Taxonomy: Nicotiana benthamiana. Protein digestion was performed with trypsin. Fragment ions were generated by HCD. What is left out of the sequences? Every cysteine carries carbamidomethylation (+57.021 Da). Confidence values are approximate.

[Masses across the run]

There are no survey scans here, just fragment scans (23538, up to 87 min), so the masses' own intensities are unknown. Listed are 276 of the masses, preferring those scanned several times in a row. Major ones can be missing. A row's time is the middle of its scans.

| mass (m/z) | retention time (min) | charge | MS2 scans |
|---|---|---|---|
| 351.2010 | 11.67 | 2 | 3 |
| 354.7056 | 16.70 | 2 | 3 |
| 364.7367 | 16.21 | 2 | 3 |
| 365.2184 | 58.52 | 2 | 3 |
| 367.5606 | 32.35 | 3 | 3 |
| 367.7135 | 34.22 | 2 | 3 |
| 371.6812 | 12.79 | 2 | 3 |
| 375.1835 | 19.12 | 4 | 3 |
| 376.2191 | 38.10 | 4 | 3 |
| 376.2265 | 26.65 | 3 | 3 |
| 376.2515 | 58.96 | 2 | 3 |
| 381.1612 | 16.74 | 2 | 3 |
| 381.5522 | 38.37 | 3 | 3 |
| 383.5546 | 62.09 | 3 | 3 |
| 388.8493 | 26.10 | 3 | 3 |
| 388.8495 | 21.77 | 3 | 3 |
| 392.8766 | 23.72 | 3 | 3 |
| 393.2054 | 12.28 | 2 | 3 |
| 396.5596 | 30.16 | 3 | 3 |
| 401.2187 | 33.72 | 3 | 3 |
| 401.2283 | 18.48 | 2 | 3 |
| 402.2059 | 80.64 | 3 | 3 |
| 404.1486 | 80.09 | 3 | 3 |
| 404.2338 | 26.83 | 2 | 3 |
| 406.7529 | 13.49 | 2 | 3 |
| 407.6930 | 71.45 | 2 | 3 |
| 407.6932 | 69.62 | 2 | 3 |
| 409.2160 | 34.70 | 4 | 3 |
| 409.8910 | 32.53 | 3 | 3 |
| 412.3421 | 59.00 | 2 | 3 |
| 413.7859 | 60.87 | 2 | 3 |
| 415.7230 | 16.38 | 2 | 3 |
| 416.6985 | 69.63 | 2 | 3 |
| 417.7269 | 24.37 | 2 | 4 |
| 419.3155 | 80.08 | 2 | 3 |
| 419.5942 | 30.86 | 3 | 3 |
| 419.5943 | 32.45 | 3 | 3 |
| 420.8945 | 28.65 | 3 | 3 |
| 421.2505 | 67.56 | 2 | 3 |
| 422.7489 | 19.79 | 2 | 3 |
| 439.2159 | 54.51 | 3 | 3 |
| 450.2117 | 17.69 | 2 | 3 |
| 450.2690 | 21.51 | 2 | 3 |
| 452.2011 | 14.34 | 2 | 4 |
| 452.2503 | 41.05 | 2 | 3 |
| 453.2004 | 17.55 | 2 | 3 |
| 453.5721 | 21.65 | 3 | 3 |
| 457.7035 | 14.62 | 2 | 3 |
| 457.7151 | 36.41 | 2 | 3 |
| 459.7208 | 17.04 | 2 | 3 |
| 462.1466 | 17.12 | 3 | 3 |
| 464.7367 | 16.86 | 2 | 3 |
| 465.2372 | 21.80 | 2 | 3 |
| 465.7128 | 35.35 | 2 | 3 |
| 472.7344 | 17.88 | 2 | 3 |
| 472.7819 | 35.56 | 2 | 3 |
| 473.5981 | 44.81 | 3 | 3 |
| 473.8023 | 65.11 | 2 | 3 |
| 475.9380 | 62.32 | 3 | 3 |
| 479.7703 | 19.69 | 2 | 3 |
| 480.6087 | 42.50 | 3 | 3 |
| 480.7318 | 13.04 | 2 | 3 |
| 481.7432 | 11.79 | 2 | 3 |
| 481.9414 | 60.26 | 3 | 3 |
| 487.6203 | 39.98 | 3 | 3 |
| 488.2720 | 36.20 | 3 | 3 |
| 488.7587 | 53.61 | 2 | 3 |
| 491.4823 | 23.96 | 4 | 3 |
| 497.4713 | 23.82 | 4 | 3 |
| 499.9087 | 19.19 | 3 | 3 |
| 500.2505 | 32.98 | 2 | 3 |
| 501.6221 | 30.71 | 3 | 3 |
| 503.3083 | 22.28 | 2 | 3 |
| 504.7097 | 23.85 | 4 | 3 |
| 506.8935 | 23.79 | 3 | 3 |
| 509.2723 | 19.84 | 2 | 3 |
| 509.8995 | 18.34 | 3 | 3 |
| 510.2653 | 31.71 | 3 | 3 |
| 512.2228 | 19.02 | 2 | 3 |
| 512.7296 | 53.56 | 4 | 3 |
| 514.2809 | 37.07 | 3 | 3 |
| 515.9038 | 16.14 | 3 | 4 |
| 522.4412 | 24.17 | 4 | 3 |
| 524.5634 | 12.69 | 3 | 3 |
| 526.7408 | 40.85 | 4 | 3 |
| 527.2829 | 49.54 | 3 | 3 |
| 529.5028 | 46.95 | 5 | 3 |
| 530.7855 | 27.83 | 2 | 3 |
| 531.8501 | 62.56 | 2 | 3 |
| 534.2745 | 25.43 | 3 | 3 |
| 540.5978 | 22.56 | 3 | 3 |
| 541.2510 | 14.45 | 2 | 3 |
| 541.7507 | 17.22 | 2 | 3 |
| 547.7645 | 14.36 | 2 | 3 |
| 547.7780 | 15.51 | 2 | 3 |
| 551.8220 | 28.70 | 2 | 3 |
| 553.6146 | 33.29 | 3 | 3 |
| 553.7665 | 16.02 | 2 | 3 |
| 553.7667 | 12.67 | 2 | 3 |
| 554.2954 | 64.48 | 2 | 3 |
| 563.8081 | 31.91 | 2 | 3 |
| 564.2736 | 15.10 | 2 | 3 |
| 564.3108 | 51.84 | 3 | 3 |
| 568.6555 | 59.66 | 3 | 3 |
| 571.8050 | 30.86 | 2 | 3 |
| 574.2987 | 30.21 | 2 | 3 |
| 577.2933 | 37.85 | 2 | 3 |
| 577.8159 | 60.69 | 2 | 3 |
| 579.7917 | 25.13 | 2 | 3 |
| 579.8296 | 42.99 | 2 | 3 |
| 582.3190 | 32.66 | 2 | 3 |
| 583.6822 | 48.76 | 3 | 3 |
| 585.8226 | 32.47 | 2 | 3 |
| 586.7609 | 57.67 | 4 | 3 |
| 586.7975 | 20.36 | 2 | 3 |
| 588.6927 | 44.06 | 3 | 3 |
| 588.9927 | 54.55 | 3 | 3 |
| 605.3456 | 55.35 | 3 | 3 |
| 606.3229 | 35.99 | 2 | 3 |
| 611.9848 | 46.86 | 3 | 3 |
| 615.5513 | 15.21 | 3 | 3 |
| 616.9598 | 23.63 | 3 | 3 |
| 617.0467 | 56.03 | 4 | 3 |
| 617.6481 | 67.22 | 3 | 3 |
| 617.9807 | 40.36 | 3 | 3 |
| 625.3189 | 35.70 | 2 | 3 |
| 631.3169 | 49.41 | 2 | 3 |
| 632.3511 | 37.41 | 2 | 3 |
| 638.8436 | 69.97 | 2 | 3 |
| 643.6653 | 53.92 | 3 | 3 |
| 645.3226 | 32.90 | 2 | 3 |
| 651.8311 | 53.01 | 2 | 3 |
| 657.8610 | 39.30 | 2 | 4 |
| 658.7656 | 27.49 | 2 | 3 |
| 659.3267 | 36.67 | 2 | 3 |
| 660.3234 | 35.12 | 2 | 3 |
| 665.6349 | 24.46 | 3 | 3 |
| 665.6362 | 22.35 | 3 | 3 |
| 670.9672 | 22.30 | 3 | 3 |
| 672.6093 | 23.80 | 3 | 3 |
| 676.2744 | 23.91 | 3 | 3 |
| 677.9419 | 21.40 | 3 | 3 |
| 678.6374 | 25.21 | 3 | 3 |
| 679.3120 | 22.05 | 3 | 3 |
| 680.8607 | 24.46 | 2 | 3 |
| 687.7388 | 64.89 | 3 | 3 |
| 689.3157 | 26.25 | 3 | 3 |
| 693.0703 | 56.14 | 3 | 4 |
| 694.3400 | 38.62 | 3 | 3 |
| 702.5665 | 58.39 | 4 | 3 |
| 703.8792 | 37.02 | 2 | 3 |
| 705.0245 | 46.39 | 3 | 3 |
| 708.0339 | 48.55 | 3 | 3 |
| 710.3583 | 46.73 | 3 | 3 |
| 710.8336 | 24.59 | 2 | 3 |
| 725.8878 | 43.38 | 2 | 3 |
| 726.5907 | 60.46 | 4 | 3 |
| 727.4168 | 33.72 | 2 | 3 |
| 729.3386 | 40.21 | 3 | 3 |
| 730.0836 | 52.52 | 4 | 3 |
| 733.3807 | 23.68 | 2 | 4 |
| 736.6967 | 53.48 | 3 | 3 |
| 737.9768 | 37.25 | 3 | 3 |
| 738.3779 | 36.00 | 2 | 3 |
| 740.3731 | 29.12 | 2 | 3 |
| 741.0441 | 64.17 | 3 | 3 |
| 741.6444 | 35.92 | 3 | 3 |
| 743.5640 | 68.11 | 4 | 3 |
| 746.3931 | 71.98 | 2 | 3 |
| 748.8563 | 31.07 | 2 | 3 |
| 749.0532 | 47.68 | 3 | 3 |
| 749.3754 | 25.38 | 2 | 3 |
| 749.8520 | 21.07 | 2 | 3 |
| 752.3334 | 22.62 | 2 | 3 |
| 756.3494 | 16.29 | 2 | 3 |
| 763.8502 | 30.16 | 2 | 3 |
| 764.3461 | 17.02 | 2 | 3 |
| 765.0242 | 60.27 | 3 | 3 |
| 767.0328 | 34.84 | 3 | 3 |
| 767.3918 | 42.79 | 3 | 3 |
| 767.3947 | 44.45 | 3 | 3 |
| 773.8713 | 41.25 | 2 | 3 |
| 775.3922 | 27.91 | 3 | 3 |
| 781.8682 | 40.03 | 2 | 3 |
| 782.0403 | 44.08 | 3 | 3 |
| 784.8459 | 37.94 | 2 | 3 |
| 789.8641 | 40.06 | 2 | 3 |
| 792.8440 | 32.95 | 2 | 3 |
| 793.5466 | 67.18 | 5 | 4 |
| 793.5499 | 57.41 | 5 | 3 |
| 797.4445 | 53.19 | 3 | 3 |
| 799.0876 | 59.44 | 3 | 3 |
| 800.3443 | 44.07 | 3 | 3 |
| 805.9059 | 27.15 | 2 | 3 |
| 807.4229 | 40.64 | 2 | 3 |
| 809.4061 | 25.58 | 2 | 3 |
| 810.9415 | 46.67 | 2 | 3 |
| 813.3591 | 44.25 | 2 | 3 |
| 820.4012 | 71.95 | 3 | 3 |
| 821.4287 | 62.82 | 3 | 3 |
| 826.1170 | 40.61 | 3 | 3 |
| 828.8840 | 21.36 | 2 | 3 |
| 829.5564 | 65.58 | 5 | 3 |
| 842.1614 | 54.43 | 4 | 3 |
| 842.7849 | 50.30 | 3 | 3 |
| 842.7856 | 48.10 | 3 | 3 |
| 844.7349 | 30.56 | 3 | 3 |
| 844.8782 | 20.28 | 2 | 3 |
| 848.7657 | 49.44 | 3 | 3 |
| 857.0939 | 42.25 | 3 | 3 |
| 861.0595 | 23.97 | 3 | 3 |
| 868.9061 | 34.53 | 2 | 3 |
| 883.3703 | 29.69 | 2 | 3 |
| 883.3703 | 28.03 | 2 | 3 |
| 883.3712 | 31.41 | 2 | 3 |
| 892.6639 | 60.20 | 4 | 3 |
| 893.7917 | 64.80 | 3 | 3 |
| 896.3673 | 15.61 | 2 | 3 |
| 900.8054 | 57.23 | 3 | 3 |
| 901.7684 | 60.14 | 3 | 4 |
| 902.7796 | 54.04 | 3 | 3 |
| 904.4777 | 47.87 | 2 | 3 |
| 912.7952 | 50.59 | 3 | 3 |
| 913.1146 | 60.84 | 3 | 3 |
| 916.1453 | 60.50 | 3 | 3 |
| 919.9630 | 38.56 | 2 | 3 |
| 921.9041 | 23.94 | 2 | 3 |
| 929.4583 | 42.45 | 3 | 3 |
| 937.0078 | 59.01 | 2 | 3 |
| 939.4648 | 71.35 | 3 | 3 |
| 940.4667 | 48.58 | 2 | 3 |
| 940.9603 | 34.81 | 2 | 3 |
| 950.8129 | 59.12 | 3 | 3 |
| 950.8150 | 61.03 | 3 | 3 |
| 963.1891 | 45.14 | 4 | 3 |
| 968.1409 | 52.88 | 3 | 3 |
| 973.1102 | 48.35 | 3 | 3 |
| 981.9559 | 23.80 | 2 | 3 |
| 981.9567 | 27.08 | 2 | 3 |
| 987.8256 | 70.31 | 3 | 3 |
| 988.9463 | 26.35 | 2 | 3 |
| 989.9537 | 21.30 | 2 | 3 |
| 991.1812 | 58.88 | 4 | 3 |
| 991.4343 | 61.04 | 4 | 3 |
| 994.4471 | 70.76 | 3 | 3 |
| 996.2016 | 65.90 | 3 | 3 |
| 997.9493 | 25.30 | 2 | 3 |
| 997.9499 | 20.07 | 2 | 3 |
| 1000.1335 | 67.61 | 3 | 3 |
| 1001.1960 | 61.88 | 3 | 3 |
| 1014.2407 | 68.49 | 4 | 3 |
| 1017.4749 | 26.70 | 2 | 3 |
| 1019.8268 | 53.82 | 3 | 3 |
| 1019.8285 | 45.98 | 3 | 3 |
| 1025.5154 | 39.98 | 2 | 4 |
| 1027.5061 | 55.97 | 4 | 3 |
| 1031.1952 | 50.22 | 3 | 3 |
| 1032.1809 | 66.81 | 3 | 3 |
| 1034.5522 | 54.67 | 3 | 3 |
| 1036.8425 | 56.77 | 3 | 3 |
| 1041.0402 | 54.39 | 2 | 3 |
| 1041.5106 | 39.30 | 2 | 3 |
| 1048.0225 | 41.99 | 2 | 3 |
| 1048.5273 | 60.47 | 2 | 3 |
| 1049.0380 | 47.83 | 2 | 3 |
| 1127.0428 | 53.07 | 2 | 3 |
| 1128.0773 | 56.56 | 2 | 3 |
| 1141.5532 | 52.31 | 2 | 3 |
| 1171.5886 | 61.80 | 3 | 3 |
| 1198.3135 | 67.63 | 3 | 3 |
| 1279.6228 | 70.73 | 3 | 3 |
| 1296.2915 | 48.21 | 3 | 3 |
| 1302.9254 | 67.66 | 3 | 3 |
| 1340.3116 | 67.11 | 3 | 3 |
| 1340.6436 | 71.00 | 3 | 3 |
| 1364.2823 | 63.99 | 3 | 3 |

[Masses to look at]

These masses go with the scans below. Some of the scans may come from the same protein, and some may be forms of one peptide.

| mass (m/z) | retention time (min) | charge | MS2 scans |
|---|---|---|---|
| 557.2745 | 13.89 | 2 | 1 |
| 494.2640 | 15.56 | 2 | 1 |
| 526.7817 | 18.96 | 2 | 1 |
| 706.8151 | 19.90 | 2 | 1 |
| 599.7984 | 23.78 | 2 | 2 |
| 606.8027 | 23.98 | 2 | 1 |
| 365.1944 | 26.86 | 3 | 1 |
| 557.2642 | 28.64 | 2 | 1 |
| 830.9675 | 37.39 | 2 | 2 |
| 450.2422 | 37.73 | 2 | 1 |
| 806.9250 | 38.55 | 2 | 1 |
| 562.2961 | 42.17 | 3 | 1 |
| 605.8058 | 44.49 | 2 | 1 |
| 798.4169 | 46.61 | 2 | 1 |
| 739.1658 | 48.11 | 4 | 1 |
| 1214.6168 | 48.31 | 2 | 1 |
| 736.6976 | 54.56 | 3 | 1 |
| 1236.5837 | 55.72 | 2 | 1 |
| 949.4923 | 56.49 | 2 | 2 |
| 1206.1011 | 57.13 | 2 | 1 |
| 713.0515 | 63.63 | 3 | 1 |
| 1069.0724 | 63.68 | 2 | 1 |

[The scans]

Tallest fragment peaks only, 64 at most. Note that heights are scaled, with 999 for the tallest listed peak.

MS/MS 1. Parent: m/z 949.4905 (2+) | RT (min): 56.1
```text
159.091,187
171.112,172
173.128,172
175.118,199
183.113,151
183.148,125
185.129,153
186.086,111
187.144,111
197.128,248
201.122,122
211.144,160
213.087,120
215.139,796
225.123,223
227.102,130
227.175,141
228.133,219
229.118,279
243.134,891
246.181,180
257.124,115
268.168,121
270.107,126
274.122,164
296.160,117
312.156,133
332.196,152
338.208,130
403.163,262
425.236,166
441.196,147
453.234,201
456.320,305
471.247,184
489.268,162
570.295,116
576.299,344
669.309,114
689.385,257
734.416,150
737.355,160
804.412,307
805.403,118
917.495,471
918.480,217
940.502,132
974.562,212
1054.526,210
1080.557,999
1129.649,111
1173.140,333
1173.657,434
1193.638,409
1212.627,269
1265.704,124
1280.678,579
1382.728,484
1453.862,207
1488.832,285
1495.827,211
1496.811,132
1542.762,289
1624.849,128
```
Best candidate: ELLDFSIYLDISNEVK (prob. 99%)
Annotation:
173.13	int SI-CO
183.11	int SI-H2O
201.12	int SI
215.14	a2
225.12	b2-H2O
227.18	int LL
229.12	int LD
243.13	b2
246.18	y2
338.21	b3-H2O
453.23	b4-H2O
471.25	b4
489.27	y4
576.30	y5
689.39	y6
804.41	y7
917.50	y8
940.50	prec-H2O^2
1080.56	y9
1193.64	y10
1280.68	y11
1542.76	y13

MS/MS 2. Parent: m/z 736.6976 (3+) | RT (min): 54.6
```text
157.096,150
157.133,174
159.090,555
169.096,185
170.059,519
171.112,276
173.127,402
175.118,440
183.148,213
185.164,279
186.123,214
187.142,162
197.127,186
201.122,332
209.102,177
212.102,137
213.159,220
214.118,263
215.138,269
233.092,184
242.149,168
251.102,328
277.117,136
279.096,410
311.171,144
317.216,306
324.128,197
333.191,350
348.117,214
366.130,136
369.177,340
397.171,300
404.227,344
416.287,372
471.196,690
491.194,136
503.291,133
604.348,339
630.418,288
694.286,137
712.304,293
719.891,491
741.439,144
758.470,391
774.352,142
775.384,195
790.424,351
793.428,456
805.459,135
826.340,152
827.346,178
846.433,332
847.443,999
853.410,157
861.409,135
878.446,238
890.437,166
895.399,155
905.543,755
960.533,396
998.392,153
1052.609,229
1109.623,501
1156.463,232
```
Best candidate: HADFPGSNN[Deamidated]GTGFFQTIVGLK (prob. 98%)
Annotation:
209.10	b2
317.22	y3
324.13	b3
416.29	y4
471.20	b4
491.19	b10-NH3^2
630.42	y6
694.29	b7-H2O
712.30	b7
741.44	y7-NH3
758.47	y7
826.34	b8
905.54	y8
998.39	b10
1052.61	y9
1109.62	y10
1156.46	b12

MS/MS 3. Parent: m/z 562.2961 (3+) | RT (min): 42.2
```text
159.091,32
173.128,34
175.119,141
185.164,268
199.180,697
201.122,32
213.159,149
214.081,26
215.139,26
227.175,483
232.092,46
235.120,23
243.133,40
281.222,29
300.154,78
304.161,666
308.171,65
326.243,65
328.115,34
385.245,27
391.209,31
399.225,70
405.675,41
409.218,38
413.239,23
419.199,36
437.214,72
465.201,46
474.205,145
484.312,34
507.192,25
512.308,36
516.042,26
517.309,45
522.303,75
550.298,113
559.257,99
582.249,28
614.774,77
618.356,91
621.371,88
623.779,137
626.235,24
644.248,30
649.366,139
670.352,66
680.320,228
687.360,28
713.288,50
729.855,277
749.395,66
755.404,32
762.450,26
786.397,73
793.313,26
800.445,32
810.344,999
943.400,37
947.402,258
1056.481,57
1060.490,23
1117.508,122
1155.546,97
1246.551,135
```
Best candidate: ILVIEGLHPMYDER (prob. 95%)
Annotation:
175.12	y1
185.16	int LV-CO
199.18	a2
213.16	int LV
215.14	int IE-CO
227.18	b2
235.12	int HP
243.13	int IE
300.15	int IEG
304.16	y2
308.17	int GLH
326.24	b3
399.23	int VIEG
405.68	y6^2
413.24	int IEGL
437.21	int EGLH
465.20	y7-H2O^2
474.21	y7^2
507.19	int PMYD
559.26	y9^2
582.25	y4
614.77	y10-H2O^2
623.78	y10^2
680.32	y11^2
713.29	y5
729.86	y12^2
786.40	y13^2
793.31	y6-NH3
810.34	y6
947.40	y7
1060.49	y8
1117.51	y9
1246.55	y10

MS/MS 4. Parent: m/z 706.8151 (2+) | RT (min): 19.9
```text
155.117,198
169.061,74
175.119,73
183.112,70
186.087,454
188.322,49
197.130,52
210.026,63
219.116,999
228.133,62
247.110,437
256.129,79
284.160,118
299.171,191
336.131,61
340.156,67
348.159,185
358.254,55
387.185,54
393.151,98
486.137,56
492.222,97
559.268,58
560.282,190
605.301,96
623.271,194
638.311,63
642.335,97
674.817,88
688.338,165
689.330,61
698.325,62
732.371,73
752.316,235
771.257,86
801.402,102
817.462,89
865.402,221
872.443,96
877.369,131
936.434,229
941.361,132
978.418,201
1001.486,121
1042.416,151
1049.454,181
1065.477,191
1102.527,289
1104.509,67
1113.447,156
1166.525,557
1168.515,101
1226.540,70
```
Best candidate: GQIATGIECCM[Oxidation]R isolated at M+1 (prob. 99%)
Annotation:
169.06	b2-NH3
175.12	y1
186.09	b2
299.17	b3
771.26	y5
877.37	y7-CH4SO
941.36	y7
978.42	y8-CH4SO
1042.42	y8
1049.45	y9-CH4SO
1113.45	y9
1226.54	y10

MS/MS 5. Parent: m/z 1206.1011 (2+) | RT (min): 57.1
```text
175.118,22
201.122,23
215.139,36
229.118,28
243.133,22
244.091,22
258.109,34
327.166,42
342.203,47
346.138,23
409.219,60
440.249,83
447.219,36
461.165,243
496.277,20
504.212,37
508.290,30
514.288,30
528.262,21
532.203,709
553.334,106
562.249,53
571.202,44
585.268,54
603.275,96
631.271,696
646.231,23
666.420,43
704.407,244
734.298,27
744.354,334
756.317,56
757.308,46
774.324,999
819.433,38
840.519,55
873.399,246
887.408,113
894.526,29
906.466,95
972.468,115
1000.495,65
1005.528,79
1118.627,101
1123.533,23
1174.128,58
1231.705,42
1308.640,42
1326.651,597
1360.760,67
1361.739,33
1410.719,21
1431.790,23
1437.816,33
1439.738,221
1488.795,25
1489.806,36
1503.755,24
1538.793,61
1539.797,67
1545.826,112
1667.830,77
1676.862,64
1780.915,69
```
Best candidate: [Gln->pyro-Glu]-QYADAVIEVLPTQLIPDDNEGK (prob. 99%)
Annotation:
201.12	int EV-CO
215.14	int IE-CO
229.12	int EV
243.13	int IE
244.09	int NE
258.11	int ADA
327.17	int PTQ
342.20	int VIE
346.14	b3
440.25	int LPTQ
447.22	y4
461.17	b4
532.20	b5
553.33	int PTQLI
562.25	y5
571.20	int PDDNE
603.28	a6
631.27	b6
744.35	b7
756.32	y7-H2O
757.31	y7-NH3
774.32	y7
873.40	b8
887.41	y8
972.47	b9
1000.50	y9
1308.64	y12-H2O
1326.65	y12
1439.74	y13
1538.79	y14
1539.80	y14 13C
1667.83	y15
1780.92	y16

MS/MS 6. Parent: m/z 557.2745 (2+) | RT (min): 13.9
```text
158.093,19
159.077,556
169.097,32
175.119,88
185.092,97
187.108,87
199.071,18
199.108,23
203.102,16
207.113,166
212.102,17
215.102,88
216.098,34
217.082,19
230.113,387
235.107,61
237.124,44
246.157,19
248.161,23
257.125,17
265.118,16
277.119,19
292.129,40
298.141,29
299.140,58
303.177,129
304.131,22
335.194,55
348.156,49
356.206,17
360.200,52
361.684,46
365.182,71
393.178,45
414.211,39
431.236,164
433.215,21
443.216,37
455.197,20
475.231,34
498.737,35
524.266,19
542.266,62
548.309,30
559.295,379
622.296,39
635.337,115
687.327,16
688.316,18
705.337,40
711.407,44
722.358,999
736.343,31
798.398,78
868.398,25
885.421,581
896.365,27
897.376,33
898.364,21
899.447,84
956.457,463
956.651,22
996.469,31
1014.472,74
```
Best candidate: VDTYSNVSTK (prob. 90%)
Annotation:
187.11	a2
215.10	b2
248.16	y2
298.14	b3-H2O
335.19	y3
498.74	y9-H2O^2
548.31	y5
635.34	y6
798.40	y7
899.45	y8
996.47	y9-H2O
1014.47	y9

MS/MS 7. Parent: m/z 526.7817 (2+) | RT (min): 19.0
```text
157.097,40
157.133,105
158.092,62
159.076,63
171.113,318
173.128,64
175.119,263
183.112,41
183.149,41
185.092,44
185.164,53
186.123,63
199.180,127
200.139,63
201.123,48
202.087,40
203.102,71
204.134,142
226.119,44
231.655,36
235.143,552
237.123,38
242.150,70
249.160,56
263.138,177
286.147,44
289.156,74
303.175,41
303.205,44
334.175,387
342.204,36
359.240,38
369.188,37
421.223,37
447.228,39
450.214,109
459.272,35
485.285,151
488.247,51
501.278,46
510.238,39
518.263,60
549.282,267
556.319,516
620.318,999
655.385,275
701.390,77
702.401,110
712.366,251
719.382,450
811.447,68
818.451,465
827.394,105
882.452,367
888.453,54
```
Best candidate: AVYVAVM[Oxidation]QR (prob. 99%)
Annotation:
158.09	y1-NH3
171.11	b2
175.12	y1
235.14	int VY-CO
263.14	int VY
286.15	y2-NH3
303.18	y2
334.18	b3
450.21	y3
485.29	y4-CH4SO
518.26	prec-NH3^2
549.28	y4
556.32	y5-CH4SO
620.32	y5
655.39	y6-CH4SO
719.38	y6
818.45	y7-CH4SO
882.45	y7

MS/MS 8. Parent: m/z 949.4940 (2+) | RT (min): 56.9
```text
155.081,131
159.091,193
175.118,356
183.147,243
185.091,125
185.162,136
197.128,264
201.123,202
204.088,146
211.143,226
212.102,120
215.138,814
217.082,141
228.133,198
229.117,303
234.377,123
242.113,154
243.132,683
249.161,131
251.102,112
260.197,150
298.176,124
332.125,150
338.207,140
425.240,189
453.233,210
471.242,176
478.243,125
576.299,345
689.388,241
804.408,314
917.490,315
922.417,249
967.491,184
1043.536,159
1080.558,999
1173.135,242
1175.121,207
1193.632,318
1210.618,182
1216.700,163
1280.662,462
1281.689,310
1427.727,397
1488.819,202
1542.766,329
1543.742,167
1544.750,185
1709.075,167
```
Same precursor as scan 1. Shared peaks include scan 1's y5, y6, y7, y8, y9, y10, y11 and y13.
Best candidate: ELLDFSIYLDISNEVK (prob. 99%)
Annotation:
201.12	int SI
215.14	a2
229.12	int LD
243.13	b2
338.21	b3-H2O
453.23	b4-H2O
471.24	b4
576.30	y5
689.39	y6
804.41	y7
917.49	y8
1080.56	y9
1193.63	y10
1280.66	y11
1427.73	y12
1542.77	y13

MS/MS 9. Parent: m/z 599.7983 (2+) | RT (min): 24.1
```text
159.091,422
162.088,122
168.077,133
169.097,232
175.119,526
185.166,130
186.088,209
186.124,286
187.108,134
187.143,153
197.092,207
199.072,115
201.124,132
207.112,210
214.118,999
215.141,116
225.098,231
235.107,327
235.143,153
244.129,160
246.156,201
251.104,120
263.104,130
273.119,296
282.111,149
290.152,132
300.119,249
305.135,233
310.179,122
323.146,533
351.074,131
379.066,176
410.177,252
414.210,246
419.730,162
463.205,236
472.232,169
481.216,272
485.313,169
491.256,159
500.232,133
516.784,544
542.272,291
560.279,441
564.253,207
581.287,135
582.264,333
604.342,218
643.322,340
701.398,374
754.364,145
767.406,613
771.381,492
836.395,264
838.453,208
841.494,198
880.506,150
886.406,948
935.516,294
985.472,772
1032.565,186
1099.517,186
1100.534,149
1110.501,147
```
Best candidate: VNVDQTGFYR (prob. 99%)
Annotation:
175.12	y1
186.12	a2
197.09	b2-NH3
214.12	b2
542.27	y4
643.32	y5
771.38	y6
886.41	y7
985.47	y8
1099.52	y9

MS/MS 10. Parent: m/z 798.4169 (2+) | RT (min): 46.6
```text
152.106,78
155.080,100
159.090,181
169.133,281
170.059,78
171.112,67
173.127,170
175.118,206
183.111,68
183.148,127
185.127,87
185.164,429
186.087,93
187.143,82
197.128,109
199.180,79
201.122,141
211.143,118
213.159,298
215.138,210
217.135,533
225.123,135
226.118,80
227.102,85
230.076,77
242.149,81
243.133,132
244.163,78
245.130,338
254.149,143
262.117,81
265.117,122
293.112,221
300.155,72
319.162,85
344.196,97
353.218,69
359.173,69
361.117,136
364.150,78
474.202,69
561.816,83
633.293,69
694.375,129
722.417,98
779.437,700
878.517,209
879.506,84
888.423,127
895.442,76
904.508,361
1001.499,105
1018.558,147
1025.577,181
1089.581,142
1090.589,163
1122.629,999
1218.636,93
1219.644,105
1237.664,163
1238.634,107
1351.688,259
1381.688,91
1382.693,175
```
Best candidate: IMNDPFVGSLTFVR (prob. 99%)
Annotation:
175.12	y1
217.14	a2
245.13	b2
344.20	int PFV
359.17	b3
361.12	int MND
474.20	b4
561.82	y10^2
722.42	y6
779.44	y7
878.52	y8
1025.58	y9
1122.63	y10
1219.64	y11-H2O
1237.66	y11
1351.69	y12

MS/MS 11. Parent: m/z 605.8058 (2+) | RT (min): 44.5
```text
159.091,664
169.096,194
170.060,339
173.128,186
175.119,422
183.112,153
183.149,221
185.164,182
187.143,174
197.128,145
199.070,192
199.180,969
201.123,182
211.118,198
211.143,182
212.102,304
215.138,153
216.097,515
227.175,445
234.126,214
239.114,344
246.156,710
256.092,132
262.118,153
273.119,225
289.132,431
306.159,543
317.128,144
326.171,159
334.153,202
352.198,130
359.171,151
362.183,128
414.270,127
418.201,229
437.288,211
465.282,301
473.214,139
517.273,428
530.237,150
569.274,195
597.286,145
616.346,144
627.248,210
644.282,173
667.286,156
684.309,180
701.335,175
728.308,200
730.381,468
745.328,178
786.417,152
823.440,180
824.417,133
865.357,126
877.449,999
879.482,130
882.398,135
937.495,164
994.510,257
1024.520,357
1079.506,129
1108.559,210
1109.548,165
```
Best candidate: WFFNVVGDAR (prob. 99%)
Annotation:
159.09	W immonium
175.12	y1
246.16	y2
306.16	a2
334.15	b2
418.20	y4
517.27	y5
597.29	prec-NH3^2
616.35	y6
730.38	y7
877.45	y8
1024.52	y9

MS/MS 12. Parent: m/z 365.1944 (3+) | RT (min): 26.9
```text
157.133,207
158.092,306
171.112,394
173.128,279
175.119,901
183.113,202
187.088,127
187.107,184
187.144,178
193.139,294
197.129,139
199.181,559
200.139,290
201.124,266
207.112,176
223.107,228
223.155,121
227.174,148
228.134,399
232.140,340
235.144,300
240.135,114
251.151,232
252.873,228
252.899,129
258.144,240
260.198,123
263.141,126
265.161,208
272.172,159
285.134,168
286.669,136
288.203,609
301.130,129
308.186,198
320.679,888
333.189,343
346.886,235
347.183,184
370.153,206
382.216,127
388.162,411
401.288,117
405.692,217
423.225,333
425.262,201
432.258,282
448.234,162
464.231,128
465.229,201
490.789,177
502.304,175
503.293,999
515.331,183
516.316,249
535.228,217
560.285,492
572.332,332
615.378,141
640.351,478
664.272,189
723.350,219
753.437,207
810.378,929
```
Best candidate: LGISYHFEK (prob. 85%)
Annotation:
171.11	b2
258.14	y2-H2O
405.69	y6^2
423.23	y3
465.23	b8-H2O^2
560.29	y4
723.35	y5
810.38	y6
Likely co-fragmented peptide: LLNLHAVASR, charge 3, m/z 365.22; its peaks: y1 175.12, b2 227.17, y3 333.19, y4 432.26, y5 503.29, y6 640.35, y7 753.44

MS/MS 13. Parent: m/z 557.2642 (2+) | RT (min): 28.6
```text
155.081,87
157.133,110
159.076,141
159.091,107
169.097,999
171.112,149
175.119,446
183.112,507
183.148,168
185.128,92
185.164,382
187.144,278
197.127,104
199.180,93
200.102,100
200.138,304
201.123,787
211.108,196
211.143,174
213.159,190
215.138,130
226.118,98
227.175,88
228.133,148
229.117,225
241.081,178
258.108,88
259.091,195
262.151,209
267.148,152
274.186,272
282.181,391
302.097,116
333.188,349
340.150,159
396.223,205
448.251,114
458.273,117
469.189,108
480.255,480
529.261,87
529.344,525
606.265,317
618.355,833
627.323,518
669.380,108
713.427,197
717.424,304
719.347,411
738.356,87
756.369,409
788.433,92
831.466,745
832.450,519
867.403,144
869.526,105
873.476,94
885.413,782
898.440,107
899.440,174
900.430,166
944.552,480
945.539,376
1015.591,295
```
Best candidate: EVEEFFASR (prob. 99%)
Annotation:
175.12	y1
201.12	a2
211.11	b2-H2O
229.12	b2
262.15	y2
333.19	y3
340.15	b3-H2O
469.19	b4-H2O
480.26	y4
627.32	y5
738.36	y6-H2O
756.37	y6
867.40	y7-H2O
885.41	y7

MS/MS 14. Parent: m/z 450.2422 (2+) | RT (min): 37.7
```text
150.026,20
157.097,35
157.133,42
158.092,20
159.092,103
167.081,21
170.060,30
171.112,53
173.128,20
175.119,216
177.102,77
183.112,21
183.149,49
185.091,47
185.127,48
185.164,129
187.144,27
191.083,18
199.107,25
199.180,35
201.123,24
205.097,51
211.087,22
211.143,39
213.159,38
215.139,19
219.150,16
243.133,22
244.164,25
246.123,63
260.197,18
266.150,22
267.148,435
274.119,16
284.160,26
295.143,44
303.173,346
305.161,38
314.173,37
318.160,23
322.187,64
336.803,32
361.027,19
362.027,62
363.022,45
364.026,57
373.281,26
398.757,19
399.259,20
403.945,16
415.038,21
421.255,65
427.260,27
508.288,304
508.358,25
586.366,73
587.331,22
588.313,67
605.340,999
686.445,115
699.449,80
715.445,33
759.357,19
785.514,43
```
Best candidate: FFPSVFR (prob. 99%)
Annotation:
157.10	int PS-CO
158.09	y1-NH3
167.08	int PS-H2O
175.12	y1
185.09	int PS
266.15	int PSV-H2O
267.15	a2
284.16	int PSV
295.14	b2
303.17	y5^2
305.16	y2-NH3
322.19	y2
421.26	y3
508.29	y4
587.33	y5-H2O
588.31	y5-NH3
605.34	y5

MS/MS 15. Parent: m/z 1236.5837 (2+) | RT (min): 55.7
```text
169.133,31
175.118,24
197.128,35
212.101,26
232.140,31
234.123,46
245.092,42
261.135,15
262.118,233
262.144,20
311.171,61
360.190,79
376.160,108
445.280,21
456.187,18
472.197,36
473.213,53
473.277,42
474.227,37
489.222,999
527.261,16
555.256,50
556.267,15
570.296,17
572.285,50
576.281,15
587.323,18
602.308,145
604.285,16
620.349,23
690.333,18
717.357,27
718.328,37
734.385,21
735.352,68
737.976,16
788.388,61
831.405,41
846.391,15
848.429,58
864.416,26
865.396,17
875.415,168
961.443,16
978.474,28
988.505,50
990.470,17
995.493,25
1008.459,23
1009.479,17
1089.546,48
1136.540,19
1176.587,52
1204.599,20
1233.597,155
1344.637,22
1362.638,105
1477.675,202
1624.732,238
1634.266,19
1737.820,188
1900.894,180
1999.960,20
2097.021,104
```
Best candidate: NFNPVYLFDEGSTISWIPCGR (prob. 99%)
Annotation:
169.13	int PV-CO
175.12	y1
197.13	int PV
212.10	int NP
232.14	y2
234.12	a2
245.09	b2-NH3
262.12	b2
311.17	int NPV
360.19	int PVY
376.16	b3
456.19	b4-NH3
472.20	y4-NH3
473.21	b4
473.28	int PVYL
489.22	y4
555.26	b5-NH3
572.29	b5
602.31	y5
718.33	b6-NH3
735.35	b6
788.39	y6
831.41	b7-NH3
848.43	b7
875.42	y7
978.47	b8-NH3
988.51	y8
995.49	b8
1089.55	y9
1176.59	y10
1233.60	y11
1344.64	y12-H2O
1362.64	y12
1477.68	y13
1624.73	y14
1737.82	y15
1900.89	y16
1999.96	y17
2097.02	y18

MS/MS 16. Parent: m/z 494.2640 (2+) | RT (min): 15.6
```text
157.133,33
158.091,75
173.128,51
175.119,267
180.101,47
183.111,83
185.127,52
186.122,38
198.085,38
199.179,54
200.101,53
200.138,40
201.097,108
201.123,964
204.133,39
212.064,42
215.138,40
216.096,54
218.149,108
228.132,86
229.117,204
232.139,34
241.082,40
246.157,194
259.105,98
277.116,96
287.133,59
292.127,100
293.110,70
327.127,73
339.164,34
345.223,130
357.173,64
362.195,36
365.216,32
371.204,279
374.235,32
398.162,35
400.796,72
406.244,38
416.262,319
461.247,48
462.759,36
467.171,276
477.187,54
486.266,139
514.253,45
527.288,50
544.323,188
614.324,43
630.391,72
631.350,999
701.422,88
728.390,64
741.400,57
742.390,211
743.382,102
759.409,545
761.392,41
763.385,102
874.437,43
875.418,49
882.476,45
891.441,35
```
Best candidate: DLQSQAVAR (prob. 99%)
Annotation:
158.09	y1-NH3
175.12	y1
198.09	int QS-H2O
200.10	int QA
201.12	a2
216.10	int QS
229.12	b2
246.16	y2
287.13	int SQA
339.16	b3-H2O
345.22	y3
357.17	b3
371.20	y7-H2O^2
416.26	y4
527.29	y5-NH3
544.32	y5
614.32	y6-NH3
631.35	y6
741.40	y7-H2O
742.39	y7-NH3
759.41	y7

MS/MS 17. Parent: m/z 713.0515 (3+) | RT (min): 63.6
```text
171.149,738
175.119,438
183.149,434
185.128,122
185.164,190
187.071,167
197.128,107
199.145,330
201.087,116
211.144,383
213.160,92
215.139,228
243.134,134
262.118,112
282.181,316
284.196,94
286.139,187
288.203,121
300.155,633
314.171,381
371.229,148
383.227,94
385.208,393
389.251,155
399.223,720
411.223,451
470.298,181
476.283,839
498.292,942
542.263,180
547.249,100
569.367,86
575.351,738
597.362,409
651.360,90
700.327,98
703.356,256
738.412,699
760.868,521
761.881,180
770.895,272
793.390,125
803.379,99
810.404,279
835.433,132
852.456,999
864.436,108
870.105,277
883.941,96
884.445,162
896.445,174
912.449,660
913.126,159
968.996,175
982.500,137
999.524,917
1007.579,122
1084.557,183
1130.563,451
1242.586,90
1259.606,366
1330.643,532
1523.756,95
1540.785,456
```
Best candidate: VVDALVPLAEMFNYVSTLR (prob. 99%)
Annotation:
171.15	a2
175.12	y1
183.15	int PL-CO
185.13	int AL
185.16	int LV-CO
187.07	int DA
197.13	int VP
199.15	b2
201.09	int AE
211.14	int PL
213.16	int LV
215.14	int TL
262.12	int FN
282.18	int PLA
284.20	int ALV
286.14	int VDA
288.20	y2
314.17	b3
385.21	b4
389.25	y3
399.22	int VDAL
411.22	int PLAE
470.30	a5
476.28	y4
498.29	b5
542.26	int PLAEM
569.37	a6
575.35	y5
597.36	b6
738.41	y6
770.90	y13^2
835.43	y7-NH3
852.46	y7
982.50	y8-NH3
999.52	y8
1007.58	b10
1130.56	y9
1242.59	y10-NH3
1259.61	y10
1330.64	y11
1523.76	y13-NH3
1540.79	y13
Likely co-fragmented peptide: LEGERDITLGFVDLLRDDFVEQDR, charge 4, m/z 713.36; its peaks: b2 243.13, b3 300.16, y4 547.25, b6 700.33, b10 1084.56

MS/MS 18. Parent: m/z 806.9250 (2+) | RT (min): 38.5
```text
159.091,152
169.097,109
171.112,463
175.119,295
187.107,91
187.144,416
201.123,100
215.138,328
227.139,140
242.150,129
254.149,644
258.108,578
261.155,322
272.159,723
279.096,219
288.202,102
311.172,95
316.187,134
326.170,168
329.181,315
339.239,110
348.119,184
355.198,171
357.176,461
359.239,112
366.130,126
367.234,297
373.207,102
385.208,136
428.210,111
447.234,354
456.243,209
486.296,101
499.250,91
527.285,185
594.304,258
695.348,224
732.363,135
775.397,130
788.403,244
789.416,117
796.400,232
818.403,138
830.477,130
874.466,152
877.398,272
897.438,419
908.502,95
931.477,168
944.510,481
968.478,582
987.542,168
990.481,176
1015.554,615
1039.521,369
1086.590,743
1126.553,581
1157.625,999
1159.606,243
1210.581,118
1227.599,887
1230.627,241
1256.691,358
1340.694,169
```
Best candidate: GITITSAATTTFWNK isolated at M+1 (prob. 99%)
Annotation:
159.09	W immonium
171.11	b2
254.15	b3-H2O
261.16	y2
272.16	b3
316.19	int TIT
367.23	b4-H2O
373.21	int ITSA
447.23	y3
486.30	b5
594.30	y4
695.35	y5
796.40	y6
897.44	y7
968.48	y8
1039.52	y9
1126.55	y10
1210.58	y11-NH3
1227.60	y11
1340.69	y12

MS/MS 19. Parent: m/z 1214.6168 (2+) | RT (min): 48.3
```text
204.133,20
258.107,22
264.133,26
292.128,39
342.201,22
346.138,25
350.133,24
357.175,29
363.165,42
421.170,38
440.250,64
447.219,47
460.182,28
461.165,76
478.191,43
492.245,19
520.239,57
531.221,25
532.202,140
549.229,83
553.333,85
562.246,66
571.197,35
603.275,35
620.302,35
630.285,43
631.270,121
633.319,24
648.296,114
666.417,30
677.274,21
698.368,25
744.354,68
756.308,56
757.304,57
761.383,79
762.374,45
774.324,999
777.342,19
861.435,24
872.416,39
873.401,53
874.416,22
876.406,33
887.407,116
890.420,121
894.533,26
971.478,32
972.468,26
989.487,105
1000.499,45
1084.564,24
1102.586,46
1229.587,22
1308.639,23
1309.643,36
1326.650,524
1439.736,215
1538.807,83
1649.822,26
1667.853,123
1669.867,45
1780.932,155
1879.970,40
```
Relative to scan 5, this peptide measures about 17.03 Da heavier. Shared peaks include that scan's y7, y8, y9, y12, y13, y14, y15 and y16. Shifted by that mass: that scan's b3 to 363.17, b4 to 478.19, b5 to 549.23, b6 to 648.30, b7 to 761.38.
Best candidate: QYADAVIEVLPTQLIPDDNEGK (prob. 99%)
Annotation:
204.13	y2
258.11	int ADA
264.13	a2
292.13	b2
342.20	int VIE
346.14	b3-NH3
350.13	int YAD
357.18	int ADAV
363.17	b3
421.17	int YADA
440.25	int LPTQ
447.22	y4
460.18	b4-H2O
461.17	b4-NH3
478.19	b4
531.22	b5-H2O
532.20	b5-NH3
549.23	b5
553.33	int PTQLI
562.25	y5
571.20	int PDDNE
620.30	a6
630.29	b6-H2O
631.27	b6-NH3
648.30	b6
677.27	y6
744.35	b7-NH3
756.31	y7-H2O
757.30	y7-NH3
761.38	b7
774.32	y7
872.42	b8-H2O
873.40	b8-NH3
887.41	y8
890.42	b8
971.48	b9-H2O
972.47	b9-NH3
989.49	b9
1000.50	y9
1084.56	b10-H2O
1102.59	b10
1229.59	y11
1308.64	y12-H2O
1309.64	y12-NH3
1326.65	y12
1439.74	y13
1538.81	y14
1649.82	y15-H2O
1667.85	y15
1780.93	y16
1879.97	y17

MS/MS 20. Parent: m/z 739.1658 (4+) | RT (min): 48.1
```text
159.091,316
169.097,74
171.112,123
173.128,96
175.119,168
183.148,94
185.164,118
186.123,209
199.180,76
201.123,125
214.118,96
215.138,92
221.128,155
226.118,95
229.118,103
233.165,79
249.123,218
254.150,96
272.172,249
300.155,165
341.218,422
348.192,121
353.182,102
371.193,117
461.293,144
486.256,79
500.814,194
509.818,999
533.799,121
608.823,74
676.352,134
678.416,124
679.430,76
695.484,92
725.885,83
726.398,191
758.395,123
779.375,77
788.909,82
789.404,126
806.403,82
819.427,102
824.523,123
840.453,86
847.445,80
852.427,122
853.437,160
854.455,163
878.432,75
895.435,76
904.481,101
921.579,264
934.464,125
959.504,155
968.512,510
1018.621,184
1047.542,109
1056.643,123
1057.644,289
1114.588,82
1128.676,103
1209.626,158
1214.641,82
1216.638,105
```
Best candidate: EGIAVEKPIYNHVSGLLDPPELIKPPK (prob. 90%)
Annotation:
171.11	y3^2
201.12	int VE-CO
229.12	int VE
300.16	b3
341.22	y3
353.18	b4-H2O
371.19	b4
461.29	y8^2
500.81	y9-H2O^2
509.82	y9^2
676.35	b12^2
678.42	int PPELIK
695.48	y6
725.89	b13^2
788.91	b15-H2O^2
789.40	b15-NH3^2
824.52	y7
854.46	b16^2
921.58	y8
959.50	b18-H2O^2
968.51	b18^2
1018.62	y9
1214.64	b11

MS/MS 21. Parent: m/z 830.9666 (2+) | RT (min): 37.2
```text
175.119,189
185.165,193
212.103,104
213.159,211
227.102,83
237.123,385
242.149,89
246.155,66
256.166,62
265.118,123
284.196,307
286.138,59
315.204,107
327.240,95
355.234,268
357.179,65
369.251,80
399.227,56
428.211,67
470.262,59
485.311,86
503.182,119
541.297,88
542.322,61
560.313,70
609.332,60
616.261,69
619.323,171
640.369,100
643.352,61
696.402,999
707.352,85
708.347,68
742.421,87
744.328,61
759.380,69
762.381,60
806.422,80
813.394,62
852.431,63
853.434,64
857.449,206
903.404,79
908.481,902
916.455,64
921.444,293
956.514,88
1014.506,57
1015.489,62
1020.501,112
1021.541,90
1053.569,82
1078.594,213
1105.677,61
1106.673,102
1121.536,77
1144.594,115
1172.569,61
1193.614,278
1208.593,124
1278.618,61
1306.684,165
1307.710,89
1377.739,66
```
Best candidate: LVAAIDGLPDPGGPQLK (prob. 99%)
Annotation:
185.17	a2
212.10	int PGG
213.16	b2
242.15	int QL
256.17	int AAI
284.20	b3
286.14	int IDG
327.24	a4
355.23	b4
357.18	int AIDG
485.31	y4
542.32	y5
640.37	b7
696.40	y7
908.48	y9
1078.59	y11
1193.61	y12
1306.68	y13
1377.74	y14

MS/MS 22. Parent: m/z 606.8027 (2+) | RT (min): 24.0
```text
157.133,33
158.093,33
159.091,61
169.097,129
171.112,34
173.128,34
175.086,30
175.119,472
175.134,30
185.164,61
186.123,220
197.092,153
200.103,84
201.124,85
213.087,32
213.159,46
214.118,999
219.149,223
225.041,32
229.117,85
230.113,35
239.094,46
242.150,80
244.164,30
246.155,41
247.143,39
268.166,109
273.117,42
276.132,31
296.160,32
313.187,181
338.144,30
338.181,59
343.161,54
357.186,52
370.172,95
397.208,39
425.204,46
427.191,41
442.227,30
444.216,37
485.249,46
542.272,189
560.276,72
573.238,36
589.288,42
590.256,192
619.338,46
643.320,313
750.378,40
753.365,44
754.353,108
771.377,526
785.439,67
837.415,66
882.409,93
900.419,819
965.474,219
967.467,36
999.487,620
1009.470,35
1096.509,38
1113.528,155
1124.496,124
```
Best candidate: no confident match

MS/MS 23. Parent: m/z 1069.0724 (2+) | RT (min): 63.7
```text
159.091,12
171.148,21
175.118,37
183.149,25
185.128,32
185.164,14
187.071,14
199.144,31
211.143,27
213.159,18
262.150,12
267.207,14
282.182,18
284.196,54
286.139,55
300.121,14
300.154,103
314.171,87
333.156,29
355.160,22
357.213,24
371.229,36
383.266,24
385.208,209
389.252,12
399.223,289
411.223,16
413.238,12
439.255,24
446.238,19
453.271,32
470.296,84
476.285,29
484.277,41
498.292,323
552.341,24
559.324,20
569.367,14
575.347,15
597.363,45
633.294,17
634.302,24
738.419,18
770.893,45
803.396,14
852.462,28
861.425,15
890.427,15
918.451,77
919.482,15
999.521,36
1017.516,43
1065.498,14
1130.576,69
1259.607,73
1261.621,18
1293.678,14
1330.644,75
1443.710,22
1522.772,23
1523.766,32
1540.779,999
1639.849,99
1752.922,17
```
Same neutral mass as scan 17, in a different charge state and at about the same time. Shared peaks include that scan's y6, y7, y8, y9, y10, y11, y13 and y13^2.
Best candidate: VVDALVPLAEMFNYVSTLR (prob. 99%)
Annotation:
171.15	a2
175.12	y1
183.15	int PL-CO
185.13	int AL
185.16	int LV-CO
187.07	int DA
199.14	b2
211.14	int PL
213.16	int LV
282.18	int PLA
284.20	int ALV
286.14	int VDA
300.15	int DAL
314.17	b3
357.21	a4
385.21	b4
389.25	y3
399.22	int VDAL
411.22	int PLAE
470.30	a5
476.29	y4
498.29	b5
569.37	a6
575.35	y5
597.36	b6
738.42	y6
770.89	y13^2
852.46	y7
999.52	y8
1130.58	y9
1259.61	y10
1330.64	y11
1443.71	y12
1522.77	y13-H2O
1523.77	y13-NH3
1540.78	y13
1639.85	y14
1752.92	y15

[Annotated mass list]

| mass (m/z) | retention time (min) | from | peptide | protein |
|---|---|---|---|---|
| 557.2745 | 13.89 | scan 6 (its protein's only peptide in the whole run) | VDTYSNVSTK | Voltage-dependent anion-selective channel protein (A0A1U7YHH9) (rests on one peptide) |
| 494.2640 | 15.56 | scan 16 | DLQSQAVAR | Uncharacterized protein LOC107819466 (A0AC58TID6) |
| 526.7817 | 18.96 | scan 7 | AVYVAVM[Oxidation]QR | Aminopeptidase (A0A1U7YUA0) |
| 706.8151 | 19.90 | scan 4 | GQIATGIECCM[Oxidation]R isolated at M+1 | TPS1 |
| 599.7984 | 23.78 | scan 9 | VNVDQTGFYR | Aminopeptidase (A0A1U7YUA0) |
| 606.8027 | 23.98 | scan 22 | unlabelled | - |
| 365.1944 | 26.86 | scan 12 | LGISYHFEK | TPS1 |
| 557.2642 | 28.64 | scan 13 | EVEEFFASR | Aminopeptidase (A0A1U7YUA0) |
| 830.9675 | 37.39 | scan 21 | LVAAIDGLPDPGGPQLK | UPF0603 protein At1g54780, chloroplastic (A0A1U7W4S0) |
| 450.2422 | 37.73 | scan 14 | FFPSVFR | Sugar carrier protein C-like (A0A1U7XVK1) |
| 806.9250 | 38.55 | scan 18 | GITITSAATTTFWNK isolated at M+1 | Elongation factor G, chloroplastic (A0A1U7XP58) |
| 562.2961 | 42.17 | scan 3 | ILVIEGLHPMYDER | Phosphoribulokinase (A0A1S3X711) |
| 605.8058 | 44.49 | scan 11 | WFFNVVGDAR | acetate--CoA ligase (A0A1U7YGA6) |
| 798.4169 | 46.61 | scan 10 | IMNDPFVGSLTFVR | Elongation factor G, chloroplastic (A0A1U7XP58) |
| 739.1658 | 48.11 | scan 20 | EGIAVEKPIYNHVSGLLDPPELIKPPK | Phosphoribulokinase (A0A1S3X711) |
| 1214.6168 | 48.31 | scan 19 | QYADAVIEVLPTQLIPDDNEGK | Phosphoribulokinase (A0A1S3X711) |
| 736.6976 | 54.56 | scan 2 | HADFPGSNN[Deamidated]GTGFFQTIVGLK | Phosphoribulokinase (A0A1S3X711) |
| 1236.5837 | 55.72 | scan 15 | NFNPVYLFDEGSTISWIPCGR | Phosphoribulokinase (A0A1S3X711) |
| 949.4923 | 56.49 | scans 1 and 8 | ELLDFSIYLDISNEVK | Phosphoribulokinase (A0A1S3X711) |
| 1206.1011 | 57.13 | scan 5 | [Gln->pyro-Glu]-QYADAVIEVLPTQLIPDDNEGK | Phosphoribulokinase (A0A1S3X711) |
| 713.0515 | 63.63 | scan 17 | VVDALVPLAEMFNYVSTLR | Elongation factor G, chloroplastic (A0A1U7XP58) |
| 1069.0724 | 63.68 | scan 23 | VVDALVPLAEMFNYVSTLR | Elongation factor G, chloroplastic (A0A1U7XP58) |

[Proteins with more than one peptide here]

- Scans 1, 2, 3, 5, 8, 15, 19 and 20: 6 peptides of Phosphoribulokinase (LOC107761746, A0A1S3X711, Nicotiana tabacum). These scans cover residues 149-189, 192-207, 246-267, 281-301 and 364-384 of its 406 residues.
- Scans 4 and 12: 2 peptides of 5-epiaristolochene synthase (TPS1, W8SIT3, Nicotiana benthamiana). These scans cover residues 77-85 and 456-467 of its 548 residues.
- Scans 7, 9 and 13: 3 peptides of Aminopeptidase (LOC104247919, A0A1U7YUA0, Nicotiana sylvestris). These scans cover residues 535-544, 704-712 and 824-832 of its 876 residues.
- Scans 10, 17, 18 and 23: 3 peptides of Elongation factor G, chloroplastic (LOC104240659, A0A1U7XP58, Nicotiana sylvestris). These scans cover residues 147-161, 404-417 and 730-748 of its 784 residues.